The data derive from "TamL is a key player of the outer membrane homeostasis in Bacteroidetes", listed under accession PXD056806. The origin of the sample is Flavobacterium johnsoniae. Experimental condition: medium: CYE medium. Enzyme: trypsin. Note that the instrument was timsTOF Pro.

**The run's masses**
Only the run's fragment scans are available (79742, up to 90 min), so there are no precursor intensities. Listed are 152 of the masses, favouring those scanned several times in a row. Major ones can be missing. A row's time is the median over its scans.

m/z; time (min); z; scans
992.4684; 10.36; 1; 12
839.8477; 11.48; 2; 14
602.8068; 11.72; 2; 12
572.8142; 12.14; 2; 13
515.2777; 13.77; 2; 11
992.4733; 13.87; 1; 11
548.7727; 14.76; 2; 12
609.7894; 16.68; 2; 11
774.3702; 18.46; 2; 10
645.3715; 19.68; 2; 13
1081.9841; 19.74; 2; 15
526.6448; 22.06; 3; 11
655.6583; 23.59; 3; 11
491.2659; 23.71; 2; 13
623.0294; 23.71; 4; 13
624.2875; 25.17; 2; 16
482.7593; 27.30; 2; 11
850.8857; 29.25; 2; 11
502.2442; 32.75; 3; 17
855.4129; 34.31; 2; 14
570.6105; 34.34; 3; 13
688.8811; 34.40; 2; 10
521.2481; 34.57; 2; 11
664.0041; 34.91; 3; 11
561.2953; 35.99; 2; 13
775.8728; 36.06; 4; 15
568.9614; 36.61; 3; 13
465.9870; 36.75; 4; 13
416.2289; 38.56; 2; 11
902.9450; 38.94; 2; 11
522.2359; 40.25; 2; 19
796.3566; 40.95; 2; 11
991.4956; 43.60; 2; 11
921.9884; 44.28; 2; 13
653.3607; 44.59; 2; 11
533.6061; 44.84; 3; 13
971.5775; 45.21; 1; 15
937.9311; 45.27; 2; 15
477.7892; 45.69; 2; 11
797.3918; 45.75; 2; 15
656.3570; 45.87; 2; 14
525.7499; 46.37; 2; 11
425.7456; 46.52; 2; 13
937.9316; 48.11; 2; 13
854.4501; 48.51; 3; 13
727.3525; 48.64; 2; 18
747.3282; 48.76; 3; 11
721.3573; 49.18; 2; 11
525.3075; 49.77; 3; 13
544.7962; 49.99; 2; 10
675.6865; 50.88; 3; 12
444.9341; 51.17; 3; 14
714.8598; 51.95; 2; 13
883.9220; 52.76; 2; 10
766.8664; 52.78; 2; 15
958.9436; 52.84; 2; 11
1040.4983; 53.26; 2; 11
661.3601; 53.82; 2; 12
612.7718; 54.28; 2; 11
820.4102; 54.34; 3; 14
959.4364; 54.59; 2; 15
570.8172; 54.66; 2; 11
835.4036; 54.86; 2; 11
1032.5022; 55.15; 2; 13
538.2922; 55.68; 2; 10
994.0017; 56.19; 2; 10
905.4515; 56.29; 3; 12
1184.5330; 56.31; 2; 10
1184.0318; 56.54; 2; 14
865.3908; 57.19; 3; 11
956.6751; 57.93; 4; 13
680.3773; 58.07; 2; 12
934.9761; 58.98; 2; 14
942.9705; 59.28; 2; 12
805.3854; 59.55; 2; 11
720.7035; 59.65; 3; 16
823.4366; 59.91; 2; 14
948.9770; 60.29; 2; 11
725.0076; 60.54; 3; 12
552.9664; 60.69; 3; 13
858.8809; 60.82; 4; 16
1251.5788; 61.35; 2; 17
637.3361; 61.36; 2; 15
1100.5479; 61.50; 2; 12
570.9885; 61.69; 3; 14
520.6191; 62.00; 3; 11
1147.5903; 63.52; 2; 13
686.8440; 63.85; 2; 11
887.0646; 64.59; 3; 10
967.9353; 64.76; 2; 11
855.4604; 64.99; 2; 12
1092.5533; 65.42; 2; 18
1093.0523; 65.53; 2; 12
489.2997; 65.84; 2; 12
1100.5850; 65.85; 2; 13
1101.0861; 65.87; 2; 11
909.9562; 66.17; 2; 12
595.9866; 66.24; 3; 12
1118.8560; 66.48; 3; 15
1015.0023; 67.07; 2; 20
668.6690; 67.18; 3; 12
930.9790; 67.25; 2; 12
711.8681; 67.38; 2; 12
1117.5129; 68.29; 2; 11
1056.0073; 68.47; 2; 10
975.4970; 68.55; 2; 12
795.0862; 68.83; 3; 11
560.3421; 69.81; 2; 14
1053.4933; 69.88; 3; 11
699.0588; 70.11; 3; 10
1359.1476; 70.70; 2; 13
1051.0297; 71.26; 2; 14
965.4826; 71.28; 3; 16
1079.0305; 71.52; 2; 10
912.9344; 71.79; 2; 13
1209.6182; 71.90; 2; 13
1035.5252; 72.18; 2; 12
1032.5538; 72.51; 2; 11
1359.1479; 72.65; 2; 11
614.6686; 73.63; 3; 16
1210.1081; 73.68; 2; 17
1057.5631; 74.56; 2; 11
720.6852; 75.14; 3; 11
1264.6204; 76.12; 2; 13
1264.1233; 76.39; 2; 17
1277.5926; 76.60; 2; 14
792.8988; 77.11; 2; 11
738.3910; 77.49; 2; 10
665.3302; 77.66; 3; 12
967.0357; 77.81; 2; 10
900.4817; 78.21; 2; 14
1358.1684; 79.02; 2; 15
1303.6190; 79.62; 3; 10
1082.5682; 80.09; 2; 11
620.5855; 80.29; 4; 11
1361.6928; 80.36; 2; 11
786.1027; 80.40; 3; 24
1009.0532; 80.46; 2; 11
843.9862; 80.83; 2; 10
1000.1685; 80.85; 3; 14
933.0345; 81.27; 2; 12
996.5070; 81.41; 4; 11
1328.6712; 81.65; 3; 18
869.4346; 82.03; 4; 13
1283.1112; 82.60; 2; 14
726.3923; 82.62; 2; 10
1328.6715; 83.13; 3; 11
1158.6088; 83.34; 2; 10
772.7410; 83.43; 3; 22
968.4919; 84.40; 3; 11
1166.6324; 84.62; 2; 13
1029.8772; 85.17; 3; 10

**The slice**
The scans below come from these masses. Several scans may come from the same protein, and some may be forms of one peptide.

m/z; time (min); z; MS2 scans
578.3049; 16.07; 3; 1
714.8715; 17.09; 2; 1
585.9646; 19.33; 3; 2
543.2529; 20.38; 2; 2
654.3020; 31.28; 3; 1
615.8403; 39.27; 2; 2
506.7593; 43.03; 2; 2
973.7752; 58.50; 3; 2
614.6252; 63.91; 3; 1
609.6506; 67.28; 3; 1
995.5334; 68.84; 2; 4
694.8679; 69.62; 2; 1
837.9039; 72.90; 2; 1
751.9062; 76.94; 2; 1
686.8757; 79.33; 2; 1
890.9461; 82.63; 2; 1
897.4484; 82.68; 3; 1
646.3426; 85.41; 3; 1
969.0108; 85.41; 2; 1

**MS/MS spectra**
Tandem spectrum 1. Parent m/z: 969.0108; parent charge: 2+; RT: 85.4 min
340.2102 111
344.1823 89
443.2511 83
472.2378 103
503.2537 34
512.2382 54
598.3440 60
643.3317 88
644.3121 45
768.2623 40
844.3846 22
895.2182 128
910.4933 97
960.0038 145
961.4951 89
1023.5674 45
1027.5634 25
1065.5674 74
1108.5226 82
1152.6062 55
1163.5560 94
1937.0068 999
What each peak is:
y8 910.4933
y9 +L 1023.5674
y10 +E 1152.6062
b5 472.2378
parent-H2O(2+) 960.0038
parent 1937.0068
Rank 1: LGTAEEIAELVTFLSSEK [60%]

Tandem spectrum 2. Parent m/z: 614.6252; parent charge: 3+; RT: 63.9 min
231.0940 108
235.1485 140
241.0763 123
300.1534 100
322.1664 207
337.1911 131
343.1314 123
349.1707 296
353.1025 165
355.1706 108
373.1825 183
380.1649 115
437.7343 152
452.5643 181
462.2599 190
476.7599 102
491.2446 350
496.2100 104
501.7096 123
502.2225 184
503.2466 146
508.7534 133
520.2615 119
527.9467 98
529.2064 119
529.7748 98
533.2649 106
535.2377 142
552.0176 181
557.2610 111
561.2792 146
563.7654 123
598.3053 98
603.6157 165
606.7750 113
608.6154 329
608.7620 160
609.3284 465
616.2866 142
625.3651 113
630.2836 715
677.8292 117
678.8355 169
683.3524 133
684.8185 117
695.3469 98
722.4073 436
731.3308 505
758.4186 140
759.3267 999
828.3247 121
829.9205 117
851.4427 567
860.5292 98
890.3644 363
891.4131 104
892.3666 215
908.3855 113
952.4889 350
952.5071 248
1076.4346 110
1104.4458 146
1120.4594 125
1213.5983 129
What each peak is:
y3 +DSK 349.1707
y4 +L 462.2599
y5 +F 609.3284
y6 +I 722.4073
y7 +E 851.4427
y8 +T 952.5071
y8(2+) 476.7599
b3 +RTD 373.1825
b4 +E 502.2225
b5 +Q 630.2836
b6 +E 759.3267
b6(2+) 380.1649
b7 +M 890.3644
b8(2+) +T 496.2100
b9 +E 1120.4594
y9-H2O(2+) 533.2649
b3-H2O 355.1706
b10-NH3(2+) 608.7620
a6 731.3308
parent-H2O(3+) 608.6154
Rank 1: RTDEQEMTEIFLDSK [99%]

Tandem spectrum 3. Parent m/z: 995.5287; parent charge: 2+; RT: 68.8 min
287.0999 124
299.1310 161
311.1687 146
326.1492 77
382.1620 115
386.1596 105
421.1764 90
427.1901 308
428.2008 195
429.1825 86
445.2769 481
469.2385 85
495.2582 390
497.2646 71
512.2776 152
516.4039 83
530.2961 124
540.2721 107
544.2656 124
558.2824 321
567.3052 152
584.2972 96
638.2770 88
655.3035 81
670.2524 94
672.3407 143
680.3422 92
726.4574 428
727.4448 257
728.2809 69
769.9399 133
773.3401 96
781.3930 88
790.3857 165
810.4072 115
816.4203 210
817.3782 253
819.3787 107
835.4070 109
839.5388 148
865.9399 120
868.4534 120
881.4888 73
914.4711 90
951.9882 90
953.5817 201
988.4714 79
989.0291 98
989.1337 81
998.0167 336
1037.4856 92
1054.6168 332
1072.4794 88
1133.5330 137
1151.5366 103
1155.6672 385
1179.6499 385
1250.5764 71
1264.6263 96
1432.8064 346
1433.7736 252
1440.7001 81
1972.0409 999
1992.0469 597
What each peak is:
y4 445.2769
y7 +PLA 726.4574
y8 +L 839.5388
y9 +N 953.5817
y10 +T 1054.6168
y11 +T 1155.6672
y13 +NY 1432.8064
b5 558.2824
b6 +N 672.3407
b7 +Y 835.4070
b9 +TT 1037.4856
b10 +N 1151.5366
b11 +L 1264.6263
b3-H2O 326.1492
b4-H2O 427.1901
b5-H2O 540.2721
b6-NH3 655.3035
b7-H2O 817.3782
b10-H2O 1133.5330
a5 530.2961
Rank 1: QTNTINYTTNLPLAQGIK [90%]

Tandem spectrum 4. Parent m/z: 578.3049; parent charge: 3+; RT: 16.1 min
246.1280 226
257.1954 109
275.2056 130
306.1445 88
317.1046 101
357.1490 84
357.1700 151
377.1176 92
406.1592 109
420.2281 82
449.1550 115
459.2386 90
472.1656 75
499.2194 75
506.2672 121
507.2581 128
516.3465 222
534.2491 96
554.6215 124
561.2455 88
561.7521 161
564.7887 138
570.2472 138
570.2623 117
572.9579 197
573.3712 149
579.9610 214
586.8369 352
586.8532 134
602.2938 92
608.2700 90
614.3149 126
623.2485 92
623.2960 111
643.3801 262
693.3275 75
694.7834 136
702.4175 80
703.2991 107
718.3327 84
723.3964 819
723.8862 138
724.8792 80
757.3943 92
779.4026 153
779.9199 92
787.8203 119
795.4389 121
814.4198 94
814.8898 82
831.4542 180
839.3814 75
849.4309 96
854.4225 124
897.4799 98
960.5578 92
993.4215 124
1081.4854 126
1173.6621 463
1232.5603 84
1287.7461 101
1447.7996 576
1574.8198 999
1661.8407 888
What each peak is: none
Rank 1: unknown

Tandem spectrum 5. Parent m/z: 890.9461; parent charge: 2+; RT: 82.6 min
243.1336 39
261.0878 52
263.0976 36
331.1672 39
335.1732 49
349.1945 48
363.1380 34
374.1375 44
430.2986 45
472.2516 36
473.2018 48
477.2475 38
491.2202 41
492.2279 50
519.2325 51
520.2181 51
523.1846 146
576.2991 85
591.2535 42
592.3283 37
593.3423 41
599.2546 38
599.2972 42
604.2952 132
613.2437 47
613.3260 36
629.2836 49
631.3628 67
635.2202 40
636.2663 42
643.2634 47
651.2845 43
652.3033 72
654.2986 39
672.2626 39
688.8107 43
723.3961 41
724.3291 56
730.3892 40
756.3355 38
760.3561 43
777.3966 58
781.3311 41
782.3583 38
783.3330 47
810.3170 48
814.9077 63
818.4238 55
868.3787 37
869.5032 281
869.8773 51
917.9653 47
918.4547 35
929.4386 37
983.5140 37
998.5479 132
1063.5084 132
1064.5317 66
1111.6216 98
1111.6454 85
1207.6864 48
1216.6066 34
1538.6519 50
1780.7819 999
What each peak is:
y4 430.2986
y8 869.5032
y9 +E 998.5479
y10 +L 1111.6454
b2 +ME 261.0878
b4 +FD 523.1846
b6 +FL 783.3330
Rank 1: MEFDFLEPLNDGILK [90%]

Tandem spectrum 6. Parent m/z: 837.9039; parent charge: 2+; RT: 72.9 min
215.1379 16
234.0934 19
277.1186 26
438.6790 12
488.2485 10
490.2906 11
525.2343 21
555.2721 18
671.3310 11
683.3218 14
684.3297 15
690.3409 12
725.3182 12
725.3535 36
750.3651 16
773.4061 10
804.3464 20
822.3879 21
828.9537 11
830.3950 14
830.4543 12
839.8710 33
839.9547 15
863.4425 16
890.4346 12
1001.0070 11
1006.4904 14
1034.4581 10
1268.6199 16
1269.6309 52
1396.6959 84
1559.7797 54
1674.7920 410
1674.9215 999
What each peak is:
y4 490.2906
y6 +ME 750.3651
y7 +L 863.4425
y10 +FEE 1268.6199
y11 +K 1396.6959
y12 +Y 1559.7797
y8-NH3(2+) 488.2485
y11-NH3(2+) 690.3409
parent 1674.7920
Rank 1: DYKFEELMEITEK [90%]

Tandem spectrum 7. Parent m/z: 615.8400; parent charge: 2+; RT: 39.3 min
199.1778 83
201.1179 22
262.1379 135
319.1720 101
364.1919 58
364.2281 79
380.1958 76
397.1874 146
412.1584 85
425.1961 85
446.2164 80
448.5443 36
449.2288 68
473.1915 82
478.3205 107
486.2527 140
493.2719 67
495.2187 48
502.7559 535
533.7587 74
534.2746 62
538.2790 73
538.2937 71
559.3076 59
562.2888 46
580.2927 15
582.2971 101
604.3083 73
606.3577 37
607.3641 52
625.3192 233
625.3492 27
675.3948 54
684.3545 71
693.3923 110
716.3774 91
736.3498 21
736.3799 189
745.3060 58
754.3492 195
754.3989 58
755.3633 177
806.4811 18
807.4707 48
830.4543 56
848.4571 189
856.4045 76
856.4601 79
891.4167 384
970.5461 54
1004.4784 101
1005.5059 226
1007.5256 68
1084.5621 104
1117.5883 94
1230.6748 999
What each peak is:
y2 +DK 262.1379
y3 +Y 425.1961
y4 +I 538.2937
y5 +S 625.3192
y6 +E 754.3492
y7 +H 891.4167
y7(2+) 446.2164
y8(2+) +I 502.7559
y9 +I 1117.5883
y9(2+) 559.3076
b5 606.3577
b6 +S 693.3923
b7 +I 806.4811
b9 +YD 1084.5621
y6-H2O 736.3498
b6-H2O 675.3948
a2 199.1778
parent 1230.6748
internal-IHE 380.1958
Rank 1: LIIHESIYDK [99%]

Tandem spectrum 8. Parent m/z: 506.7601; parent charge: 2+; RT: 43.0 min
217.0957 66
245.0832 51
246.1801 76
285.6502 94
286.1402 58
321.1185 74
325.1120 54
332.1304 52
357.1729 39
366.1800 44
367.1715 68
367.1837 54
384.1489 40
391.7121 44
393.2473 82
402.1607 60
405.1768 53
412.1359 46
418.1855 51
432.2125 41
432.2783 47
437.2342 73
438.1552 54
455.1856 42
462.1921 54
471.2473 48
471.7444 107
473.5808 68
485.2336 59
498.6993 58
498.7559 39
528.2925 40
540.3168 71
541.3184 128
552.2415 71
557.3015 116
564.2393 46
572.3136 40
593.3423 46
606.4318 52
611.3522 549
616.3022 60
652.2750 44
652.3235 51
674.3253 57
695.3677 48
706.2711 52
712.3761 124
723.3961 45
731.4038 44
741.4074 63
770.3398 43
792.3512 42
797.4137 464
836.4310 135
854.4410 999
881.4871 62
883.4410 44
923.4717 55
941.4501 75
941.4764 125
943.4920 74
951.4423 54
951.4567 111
What each peak is:
y2 +VK 246.1801
y3 +F 393.2473
y4 +F 540.3168
y5 +A 611.3522
y7 +GE 797.4137
y8 +G 854.4410
y9 +S 941.4764
y9(2+) 471.2473
b5 402.1607
y8-H2O 836.4310
y9-H2O 923.4717
b5-H2O 384.1489
b6-H2O 455.1856
internal-AFF 366.1800
internal-GEAF 405.1768
Rank 1: ASGGEAFFVK [99%]

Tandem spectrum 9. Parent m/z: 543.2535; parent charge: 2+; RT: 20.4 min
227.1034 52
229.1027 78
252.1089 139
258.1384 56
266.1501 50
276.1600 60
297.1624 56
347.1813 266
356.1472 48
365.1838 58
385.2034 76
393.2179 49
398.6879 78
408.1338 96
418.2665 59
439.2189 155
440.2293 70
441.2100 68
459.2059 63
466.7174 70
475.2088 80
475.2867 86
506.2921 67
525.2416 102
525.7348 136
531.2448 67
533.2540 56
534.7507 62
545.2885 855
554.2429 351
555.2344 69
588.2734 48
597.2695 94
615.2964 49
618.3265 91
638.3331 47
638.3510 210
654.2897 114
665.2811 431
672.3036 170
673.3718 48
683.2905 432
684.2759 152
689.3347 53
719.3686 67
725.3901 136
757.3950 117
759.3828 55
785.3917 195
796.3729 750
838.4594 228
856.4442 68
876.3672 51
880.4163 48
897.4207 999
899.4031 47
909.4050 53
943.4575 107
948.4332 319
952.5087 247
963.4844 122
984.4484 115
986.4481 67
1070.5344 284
What each peak is:
y2 +EK 276.1600
y3 +Y 439.2189
y4 +D 554.2429
y5 +E 683.2905
y6 +L 796.3729
y6(2+) 398.6879
y7 +T 897.4207
y8 +S 984.4484
y5-H2O 665.2811
b4-H2O 385.2034
parent-NH3(2+) 534.7507
internal-TLED 459.2059
Rank 1: TSTLEDYEK [99%]

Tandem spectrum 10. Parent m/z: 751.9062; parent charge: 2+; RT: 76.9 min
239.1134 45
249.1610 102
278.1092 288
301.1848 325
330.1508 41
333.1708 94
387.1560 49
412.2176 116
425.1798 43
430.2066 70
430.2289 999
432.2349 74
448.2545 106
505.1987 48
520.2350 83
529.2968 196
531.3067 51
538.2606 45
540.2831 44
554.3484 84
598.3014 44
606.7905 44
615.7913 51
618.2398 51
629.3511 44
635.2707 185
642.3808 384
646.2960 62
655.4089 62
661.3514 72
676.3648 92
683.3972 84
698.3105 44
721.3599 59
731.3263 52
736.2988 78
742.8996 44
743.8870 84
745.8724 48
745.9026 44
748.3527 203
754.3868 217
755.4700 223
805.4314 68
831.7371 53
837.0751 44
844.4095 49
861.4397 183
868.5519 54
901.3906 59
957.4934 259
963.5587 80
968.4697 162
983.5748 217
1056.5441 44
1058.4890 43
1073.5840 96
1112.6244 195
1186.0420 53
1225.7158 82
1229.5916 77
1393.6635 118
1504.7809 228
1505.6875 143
What each peak is:
y3 +EGK 333.1708
y4 +P 430.2289
y5 +V 529.2968
y6 +L 642.3808
y7 +I 755.4700
y8 +I 868.5519
y9 +D 983.5748
y10 +E 1112.6244
y11 +L 1225.7158
b2 +YN 278.1092
b4 +LE 520.2350
b5 +D 635.2707
b6 +I 748.3527
b7 +I 861.4397
b9 +LV 1073.5840
y4-H2O 412.2176
b5-NH3 618.2398
b6-NH3 731.3263
b7-NH3 844.4095
b8-NH3 957.4934
b9-NH3 1056.5441
parent-H2O(2+) 742.8996
Rank 1: YNLEDIILVPEGK [99%]

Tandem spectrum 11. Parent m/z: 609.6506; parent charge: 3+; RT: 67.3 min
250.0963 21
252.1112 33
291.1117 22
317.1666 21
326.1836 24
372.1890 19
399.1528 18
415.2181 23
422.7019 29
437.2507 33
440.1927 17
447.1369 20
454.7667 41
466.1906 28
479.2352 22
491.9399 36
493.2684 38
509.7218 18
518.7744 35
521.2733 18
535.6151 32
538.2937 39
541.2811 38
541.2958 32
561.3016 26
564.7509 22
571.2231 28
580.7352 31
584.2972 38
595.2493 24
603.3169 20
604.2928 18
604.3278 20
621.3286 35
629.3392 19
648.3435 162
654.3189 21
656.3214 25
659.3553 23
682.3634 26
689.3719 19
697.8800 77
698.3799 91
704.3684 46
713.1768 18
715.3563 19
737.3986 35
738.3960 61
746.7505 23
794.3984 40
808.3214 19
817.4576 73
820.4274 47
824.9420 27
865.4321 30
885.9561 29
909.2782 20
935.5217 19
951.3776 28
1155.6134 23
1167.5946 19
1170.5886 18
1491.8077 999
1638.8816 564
What each peak is:
y5 603.3169
y6 +T 704.3684
y7 +L 817.4576
y12(2+) 648.3435
y13(2+) +V 697.8800
y14 +P 1491.8077
y15 +F 1638.8816
y13-NH3(2+) 689.3719
y14-H2O(2+) 737.3986
b12-NH3(2+) 604.2928
internal-NH 252.1112
internal-PVGLGN 538.2937
y13(2+) 13C 698.3799
Rank 1: GMFPVGLGNHLTFTAHK [90%]

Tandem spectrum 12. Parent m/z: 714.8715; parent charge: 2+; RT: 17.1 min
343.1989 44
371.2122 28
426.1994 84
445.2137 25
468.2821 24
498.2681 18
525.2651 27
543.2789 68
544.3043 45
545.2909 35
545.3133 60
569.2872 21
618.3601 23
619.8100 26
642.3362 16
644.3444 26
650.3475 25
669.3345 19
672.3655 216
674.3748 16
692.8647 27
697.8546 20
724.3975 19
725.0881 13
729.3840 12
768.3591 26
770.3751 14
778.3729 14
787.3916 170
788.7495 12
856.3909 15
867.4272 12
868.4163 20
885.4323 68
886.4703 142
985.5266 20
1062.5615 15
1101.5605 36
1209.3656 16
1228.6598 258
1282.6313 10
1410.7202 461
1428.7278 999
What each peak is:
y5 544.3043
y7 +GA 672.3655
y8 +D 787.3916
y9 +V 886.4703
y10 +V 985.5266
y12 +KD 1228.6598
y13(2+) +A 650.3475
b5 543.2789
b6 +V 642.3362
b9 +DGA 885.4323
b13 1282.6313
y3-NH3 343.1989
y8-NH3 770.3751
b4-H2O 426.1994
b5-H2O 525.2651
b9-H2O 867.4272
b9-NH3 868.4163
parent 1428.7278
Rank 1: EAKDVVDGAPSNVK [99%]

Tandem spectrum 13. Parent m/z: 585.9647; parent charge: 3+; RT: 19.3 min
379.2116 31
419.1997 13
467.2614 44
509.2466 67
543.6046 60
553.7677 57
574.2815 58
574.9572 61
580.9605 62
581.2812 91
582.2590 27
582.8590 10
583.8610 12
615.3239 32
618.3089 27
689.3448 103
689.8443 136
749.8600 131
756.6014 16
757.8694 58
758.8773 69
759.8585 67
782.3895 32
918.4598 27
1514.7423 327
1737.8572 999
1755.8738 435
What each peak is:
y9(2+) 553.7677
y12(2+) +GLT 689.3448
y13 +H 1514.7423
y13(2+) 757.8694
b3 +QLH 379.2116
b8 918.4598
b4-NH3 419.1997
b14-H2O(2+) 782.3895
parent 1755.8738
y12(2+) 13C 689.8443
Rank 1: QLHGLTMHSERPGHR [90%]

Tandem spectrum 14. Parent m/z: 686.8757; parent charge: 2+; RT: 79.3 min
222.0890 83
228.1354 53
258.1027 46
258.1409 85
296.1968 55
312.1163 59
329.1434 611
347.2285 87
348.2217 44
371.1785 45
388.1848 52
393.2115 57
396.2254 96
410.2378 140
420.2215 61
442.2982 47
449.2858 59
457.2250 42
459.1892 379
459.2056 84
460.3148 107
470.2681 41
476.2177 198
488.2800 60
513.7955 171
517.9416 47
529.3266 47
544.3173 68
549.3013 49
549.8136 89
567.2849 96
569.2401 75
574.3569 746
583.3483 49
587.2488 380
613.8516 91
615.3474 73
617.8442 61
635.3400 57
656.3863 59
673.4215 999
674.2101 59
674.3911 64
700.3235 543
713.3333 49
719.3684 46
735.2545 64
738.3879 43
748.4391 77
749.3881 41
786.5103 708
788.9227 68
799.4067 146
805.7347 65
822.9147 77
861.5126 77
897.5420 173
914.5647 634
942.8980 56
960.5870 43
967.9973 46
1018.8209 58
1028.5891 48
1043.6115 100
What each peak is:
y3 +TVK 347.2285
y4 +L 460.3148
y5 +N 574.3569
y6 +V 673.4215
y7 +L 786.5103
y8 +Q 914.5647
y9 +E 1043.6115
b4 459.1892
b5 +Q 587.2488
b6 +L 700.3235
b7 +V 799.4067
y4-H2O 442.2982
y6-NH3 656.3863
y8-NH3 897.5420
y9-NH3(2+) 513.7955
b5-H2O 569.2401
internal-NL 228.1354
internal-AEQ 329.1434
internal-FAEQ 476.2177
Rank 1: (-17.03)-QFAEQLVNLTVK [99%]

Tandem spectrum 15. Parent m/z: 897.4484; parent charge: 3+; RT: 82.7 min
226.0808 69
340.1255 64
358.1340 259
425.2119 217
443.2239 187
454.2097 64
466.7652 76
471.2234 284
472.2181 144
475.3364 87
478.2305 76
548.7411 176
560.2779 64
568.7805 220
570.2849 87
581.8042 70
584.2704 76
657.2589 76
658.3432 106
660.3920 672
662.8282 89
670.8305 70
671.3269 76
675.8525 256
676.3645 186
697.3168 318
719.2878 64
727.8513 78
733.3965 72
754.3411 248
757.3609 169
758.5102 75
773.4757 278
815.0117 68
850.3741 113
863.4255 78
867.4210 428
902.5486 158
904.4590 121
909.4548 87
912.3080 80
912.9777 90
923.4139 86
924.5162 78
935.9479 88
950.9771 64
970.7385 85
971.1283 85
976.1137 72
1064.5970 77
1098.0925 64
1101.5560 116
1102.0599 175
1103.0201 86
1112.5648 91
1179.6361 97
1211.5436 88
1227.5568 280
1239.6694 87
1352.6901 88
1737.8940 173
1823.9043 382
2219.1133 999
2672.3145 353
What each peak is:
y6 660.3920
y7 +I 773.4757
y9 +YQ 1064.5970
y10 +D 1179.6361
y12(2+) +NG 675.8525
y16 1823.9043
b3 +ENN 358.1340
b4 +L 471.2234
b6 +PE 697.3168
b7 +G 754.3411
b8 +I 867.4210
b11 +SC(+57.02)L 1227.5568
y10-NH3(2+) 581.8042
y20-H2O(2+) 1101.5560
y20-NH3(2+) 1102.0599
b2-H2O 226.0808
b3-H2O 340.1255
a4 443.2239
Rank 1: ENNLPEGISC(+57.02)LINGDYQIGELLTK [90%]

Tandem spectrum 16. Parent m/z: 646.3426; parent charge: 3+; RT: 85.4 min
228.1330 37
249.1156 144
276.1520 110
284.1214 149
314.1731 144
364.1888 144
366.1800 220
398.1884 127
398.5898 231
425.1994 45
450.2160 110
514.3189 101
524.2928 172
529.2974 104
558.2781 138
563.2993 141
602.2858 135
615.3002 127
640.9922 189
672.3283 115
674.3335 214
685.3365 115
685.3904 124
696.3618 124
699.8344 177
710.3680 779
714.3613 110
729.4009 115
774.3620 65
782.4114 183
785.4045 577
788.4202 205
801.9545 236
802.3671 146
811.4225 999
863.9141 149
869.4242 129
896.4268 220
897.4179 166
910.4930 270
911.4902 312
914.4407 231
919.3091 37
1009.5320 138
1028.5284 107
What each peak is:
y2 +EK 276.1520
y4 +SS 450.2160
y5 +L 563.2993
y6 +F 710.3680
b7 714.3613
b8 +A 785.4045
b9 +E 914.4407
b9-H2O 896.4268
Rank 1: LGTAEEIAELVTFLSSEK [99%]

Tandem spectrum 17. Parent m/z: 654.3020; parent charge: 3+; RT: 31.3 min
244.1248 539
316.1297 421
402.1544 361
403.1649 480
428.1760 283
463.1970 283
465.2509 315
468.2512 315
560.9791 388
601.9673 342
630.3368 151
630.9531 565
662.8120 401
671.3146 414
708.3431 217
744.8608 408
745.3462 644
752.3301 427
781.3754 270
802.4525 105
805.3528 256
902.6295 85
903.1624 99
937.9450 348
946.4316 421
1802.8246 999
What each peak is:
y13(2+) 671.3146
y14(2+) +F 744.8608
y18 1802.8246
b5 402.1544
y2-NH3 244.1248
y13-NH3(2+) 662.8120
internal-AFFV 465.2509
Rank 1: ASGGEAFFVKGDSSSASDNK [60%]

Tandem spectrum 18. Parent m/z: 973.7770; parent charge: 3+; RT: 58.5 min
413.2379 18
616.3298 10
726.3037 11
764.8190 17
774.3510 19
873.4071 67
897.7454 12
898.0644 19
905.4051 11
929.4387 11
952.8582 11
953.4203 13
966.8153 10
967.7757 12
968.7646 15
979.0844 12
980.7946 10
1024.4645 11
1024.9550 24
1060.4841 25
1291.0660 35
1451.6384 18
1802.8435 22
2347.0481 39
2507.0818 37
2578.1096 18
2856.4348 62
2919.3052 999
What each peak is:
y15(2+) 873.4071
y16 +G 1802.8435
y19(2+) +GMG 1024.4645
y22 +NNA 2347.0481
y23 +C(+57.02) 2507.0818
y24 +A 2578.1096
b4 413.2379
parent-H2O(3+) 967.7757
parent 2919.3052
Rank 1: LDIAC(+57.02)NNAGMGGPAKPTGEYEPEAWDR [60%]

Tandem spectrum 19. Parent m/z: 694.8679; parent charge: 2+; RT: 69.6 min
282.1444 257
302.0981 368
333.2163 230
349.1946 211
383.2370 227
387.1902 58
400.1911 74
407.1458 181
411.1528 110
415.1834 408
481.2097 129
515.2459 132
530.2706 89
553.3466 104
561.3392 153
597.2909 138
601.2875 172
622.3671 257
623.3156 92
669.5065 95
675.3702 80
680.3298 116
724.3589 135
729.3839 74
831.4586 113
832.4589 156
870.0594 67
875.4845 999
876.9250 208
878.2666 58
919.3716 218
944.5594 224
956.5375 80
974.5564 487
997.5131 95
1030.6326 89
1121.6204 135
What each peak is:
y3 +SVK 333.2163
y6 +DLN 675.3702
y8 +SI 875.4845
y9 +V 974.5564
b3 +DAD 302.0981
b4 +L 415.1834
b6 +VS 601.2875
y9-H2O 956.5375
a4 387.1902
Rank 1: DADLVSIDLNSVK [99%]

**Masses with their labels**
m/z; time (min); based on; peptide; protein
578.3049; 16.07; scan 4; unlabelled; -
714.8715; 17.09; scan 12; EAKDVVDGAPSNVK; rplL
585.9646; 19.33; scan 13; QLHGLTMHSERPGHR; aldehyde dehydrogenase (NAD(+)) (A0A1M6QA88)
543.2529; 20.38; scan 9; TSTLEDYEK; aldehyde dehydrogenase (NAD(+)) (A0A1M6QA88)
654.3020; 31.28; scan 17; ASGGEAFFVKGDSSSASDNK (uncertain); Short-chain dehydrogenase/reductase SDR (A5FNW1), if the peptide is right
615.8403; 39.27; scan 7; LIIHESIYDK; aldehyde dehydrogenase (NAD(+)) (A0A1M6QA88)
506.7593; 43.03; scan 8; ASGGEAFFVK; Short-chain dehydrogenase/reductase SDR (A5FNW1)
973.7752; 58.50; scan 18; LDIAC(+57.02)NNAGMGGPAKPTGEYEPEAWDR (uncertain); Short-chain dehydrogenase/reductase SDR (A5FNW1), if the peptide is right
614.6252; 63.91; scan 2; RTDEQEMTEIFLDSK; GCN5-related N-acetyltransferase (A5FGS0)
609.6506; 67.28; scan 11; GMFPVGLGNHLTFTAHK; Phospholipid/glycerol acyltransferase (A5FLB1)
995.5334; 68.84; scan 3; QTNTINYTTNLPLAQGIK; aldehyde dehydrogenase (NAD(+)) (A0A1M6QA88)
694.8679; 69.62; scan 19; DADLVSIDLNSVK; Arginase family enzyme (A0A1M5FPU6)
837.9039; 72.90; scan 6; DYKFEELMEITEK; Phospholipid/glycerol acyltransferase (A5FLB1)
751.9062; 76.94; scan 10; YNLEDIILVPEGK; ilvA
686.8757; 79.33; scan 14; (-17.03)-QFAEQLVNLTVK; rplL
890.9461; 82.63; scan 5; MEFDFLEPLNDGILK; Arginase family enzyme (A0A1M5FPU6)
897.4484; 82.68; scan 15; ENNLPEGISC(+57.02)LINGDYQIGELLTK; aldehyde dehydrogenase (NAD(+)) (A0A1M6QA88)
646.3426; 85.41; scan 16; LGTAEEIAELVTFLSSEK; Short-chain dehydrogenase/reductase SDR (A5FNW1)
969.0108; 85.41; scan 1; LGTAEEIAELVTFLSSEK (uncertain); Short-chain dehydrogenase/reductase SDR (A5FNW1), if the peptide is right

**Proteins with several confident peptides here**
- Scans 3, 7, 9, 13 and 15: 5 peptides of aldehyde dehydrogenase (NAD(+)) (SAMN05444388_101725, A0A1M6QA88). These scans cover residues 55-63, 136-150, 213-236, 309-318 and 497-514 of its 517 residues.
- Scans 5 and 19: 2 peptides of Arginase family enzyme (SAMN05444388_10144, A0A1M5FPU6). These scans cover residues 1-15 and 223-235 of its 383 residues.
- Scans 6 and 11: 2 peptides of Phospholipid/glycerol acyltransferase (Fjoh_0969, A5FLB1). These scans cover residues 202-218 and 224-236 of its 248 residues.
- Scans 8 and 16: 2 peptides of Short-chain dehydrogenase/reductase SDR (Fjoh_0075, A5FNW1). These scans cover residues 52-61 and 215-232 of its 250 residues. Scans 1, 17 and 18 may belong here too.
- Scans 12 and 14: 2 peptides of Large ribosomal subunit protein bL12 (rplL, A5FIJ2). These scans cover residues 6-17 and 85-98 of its 123 residues.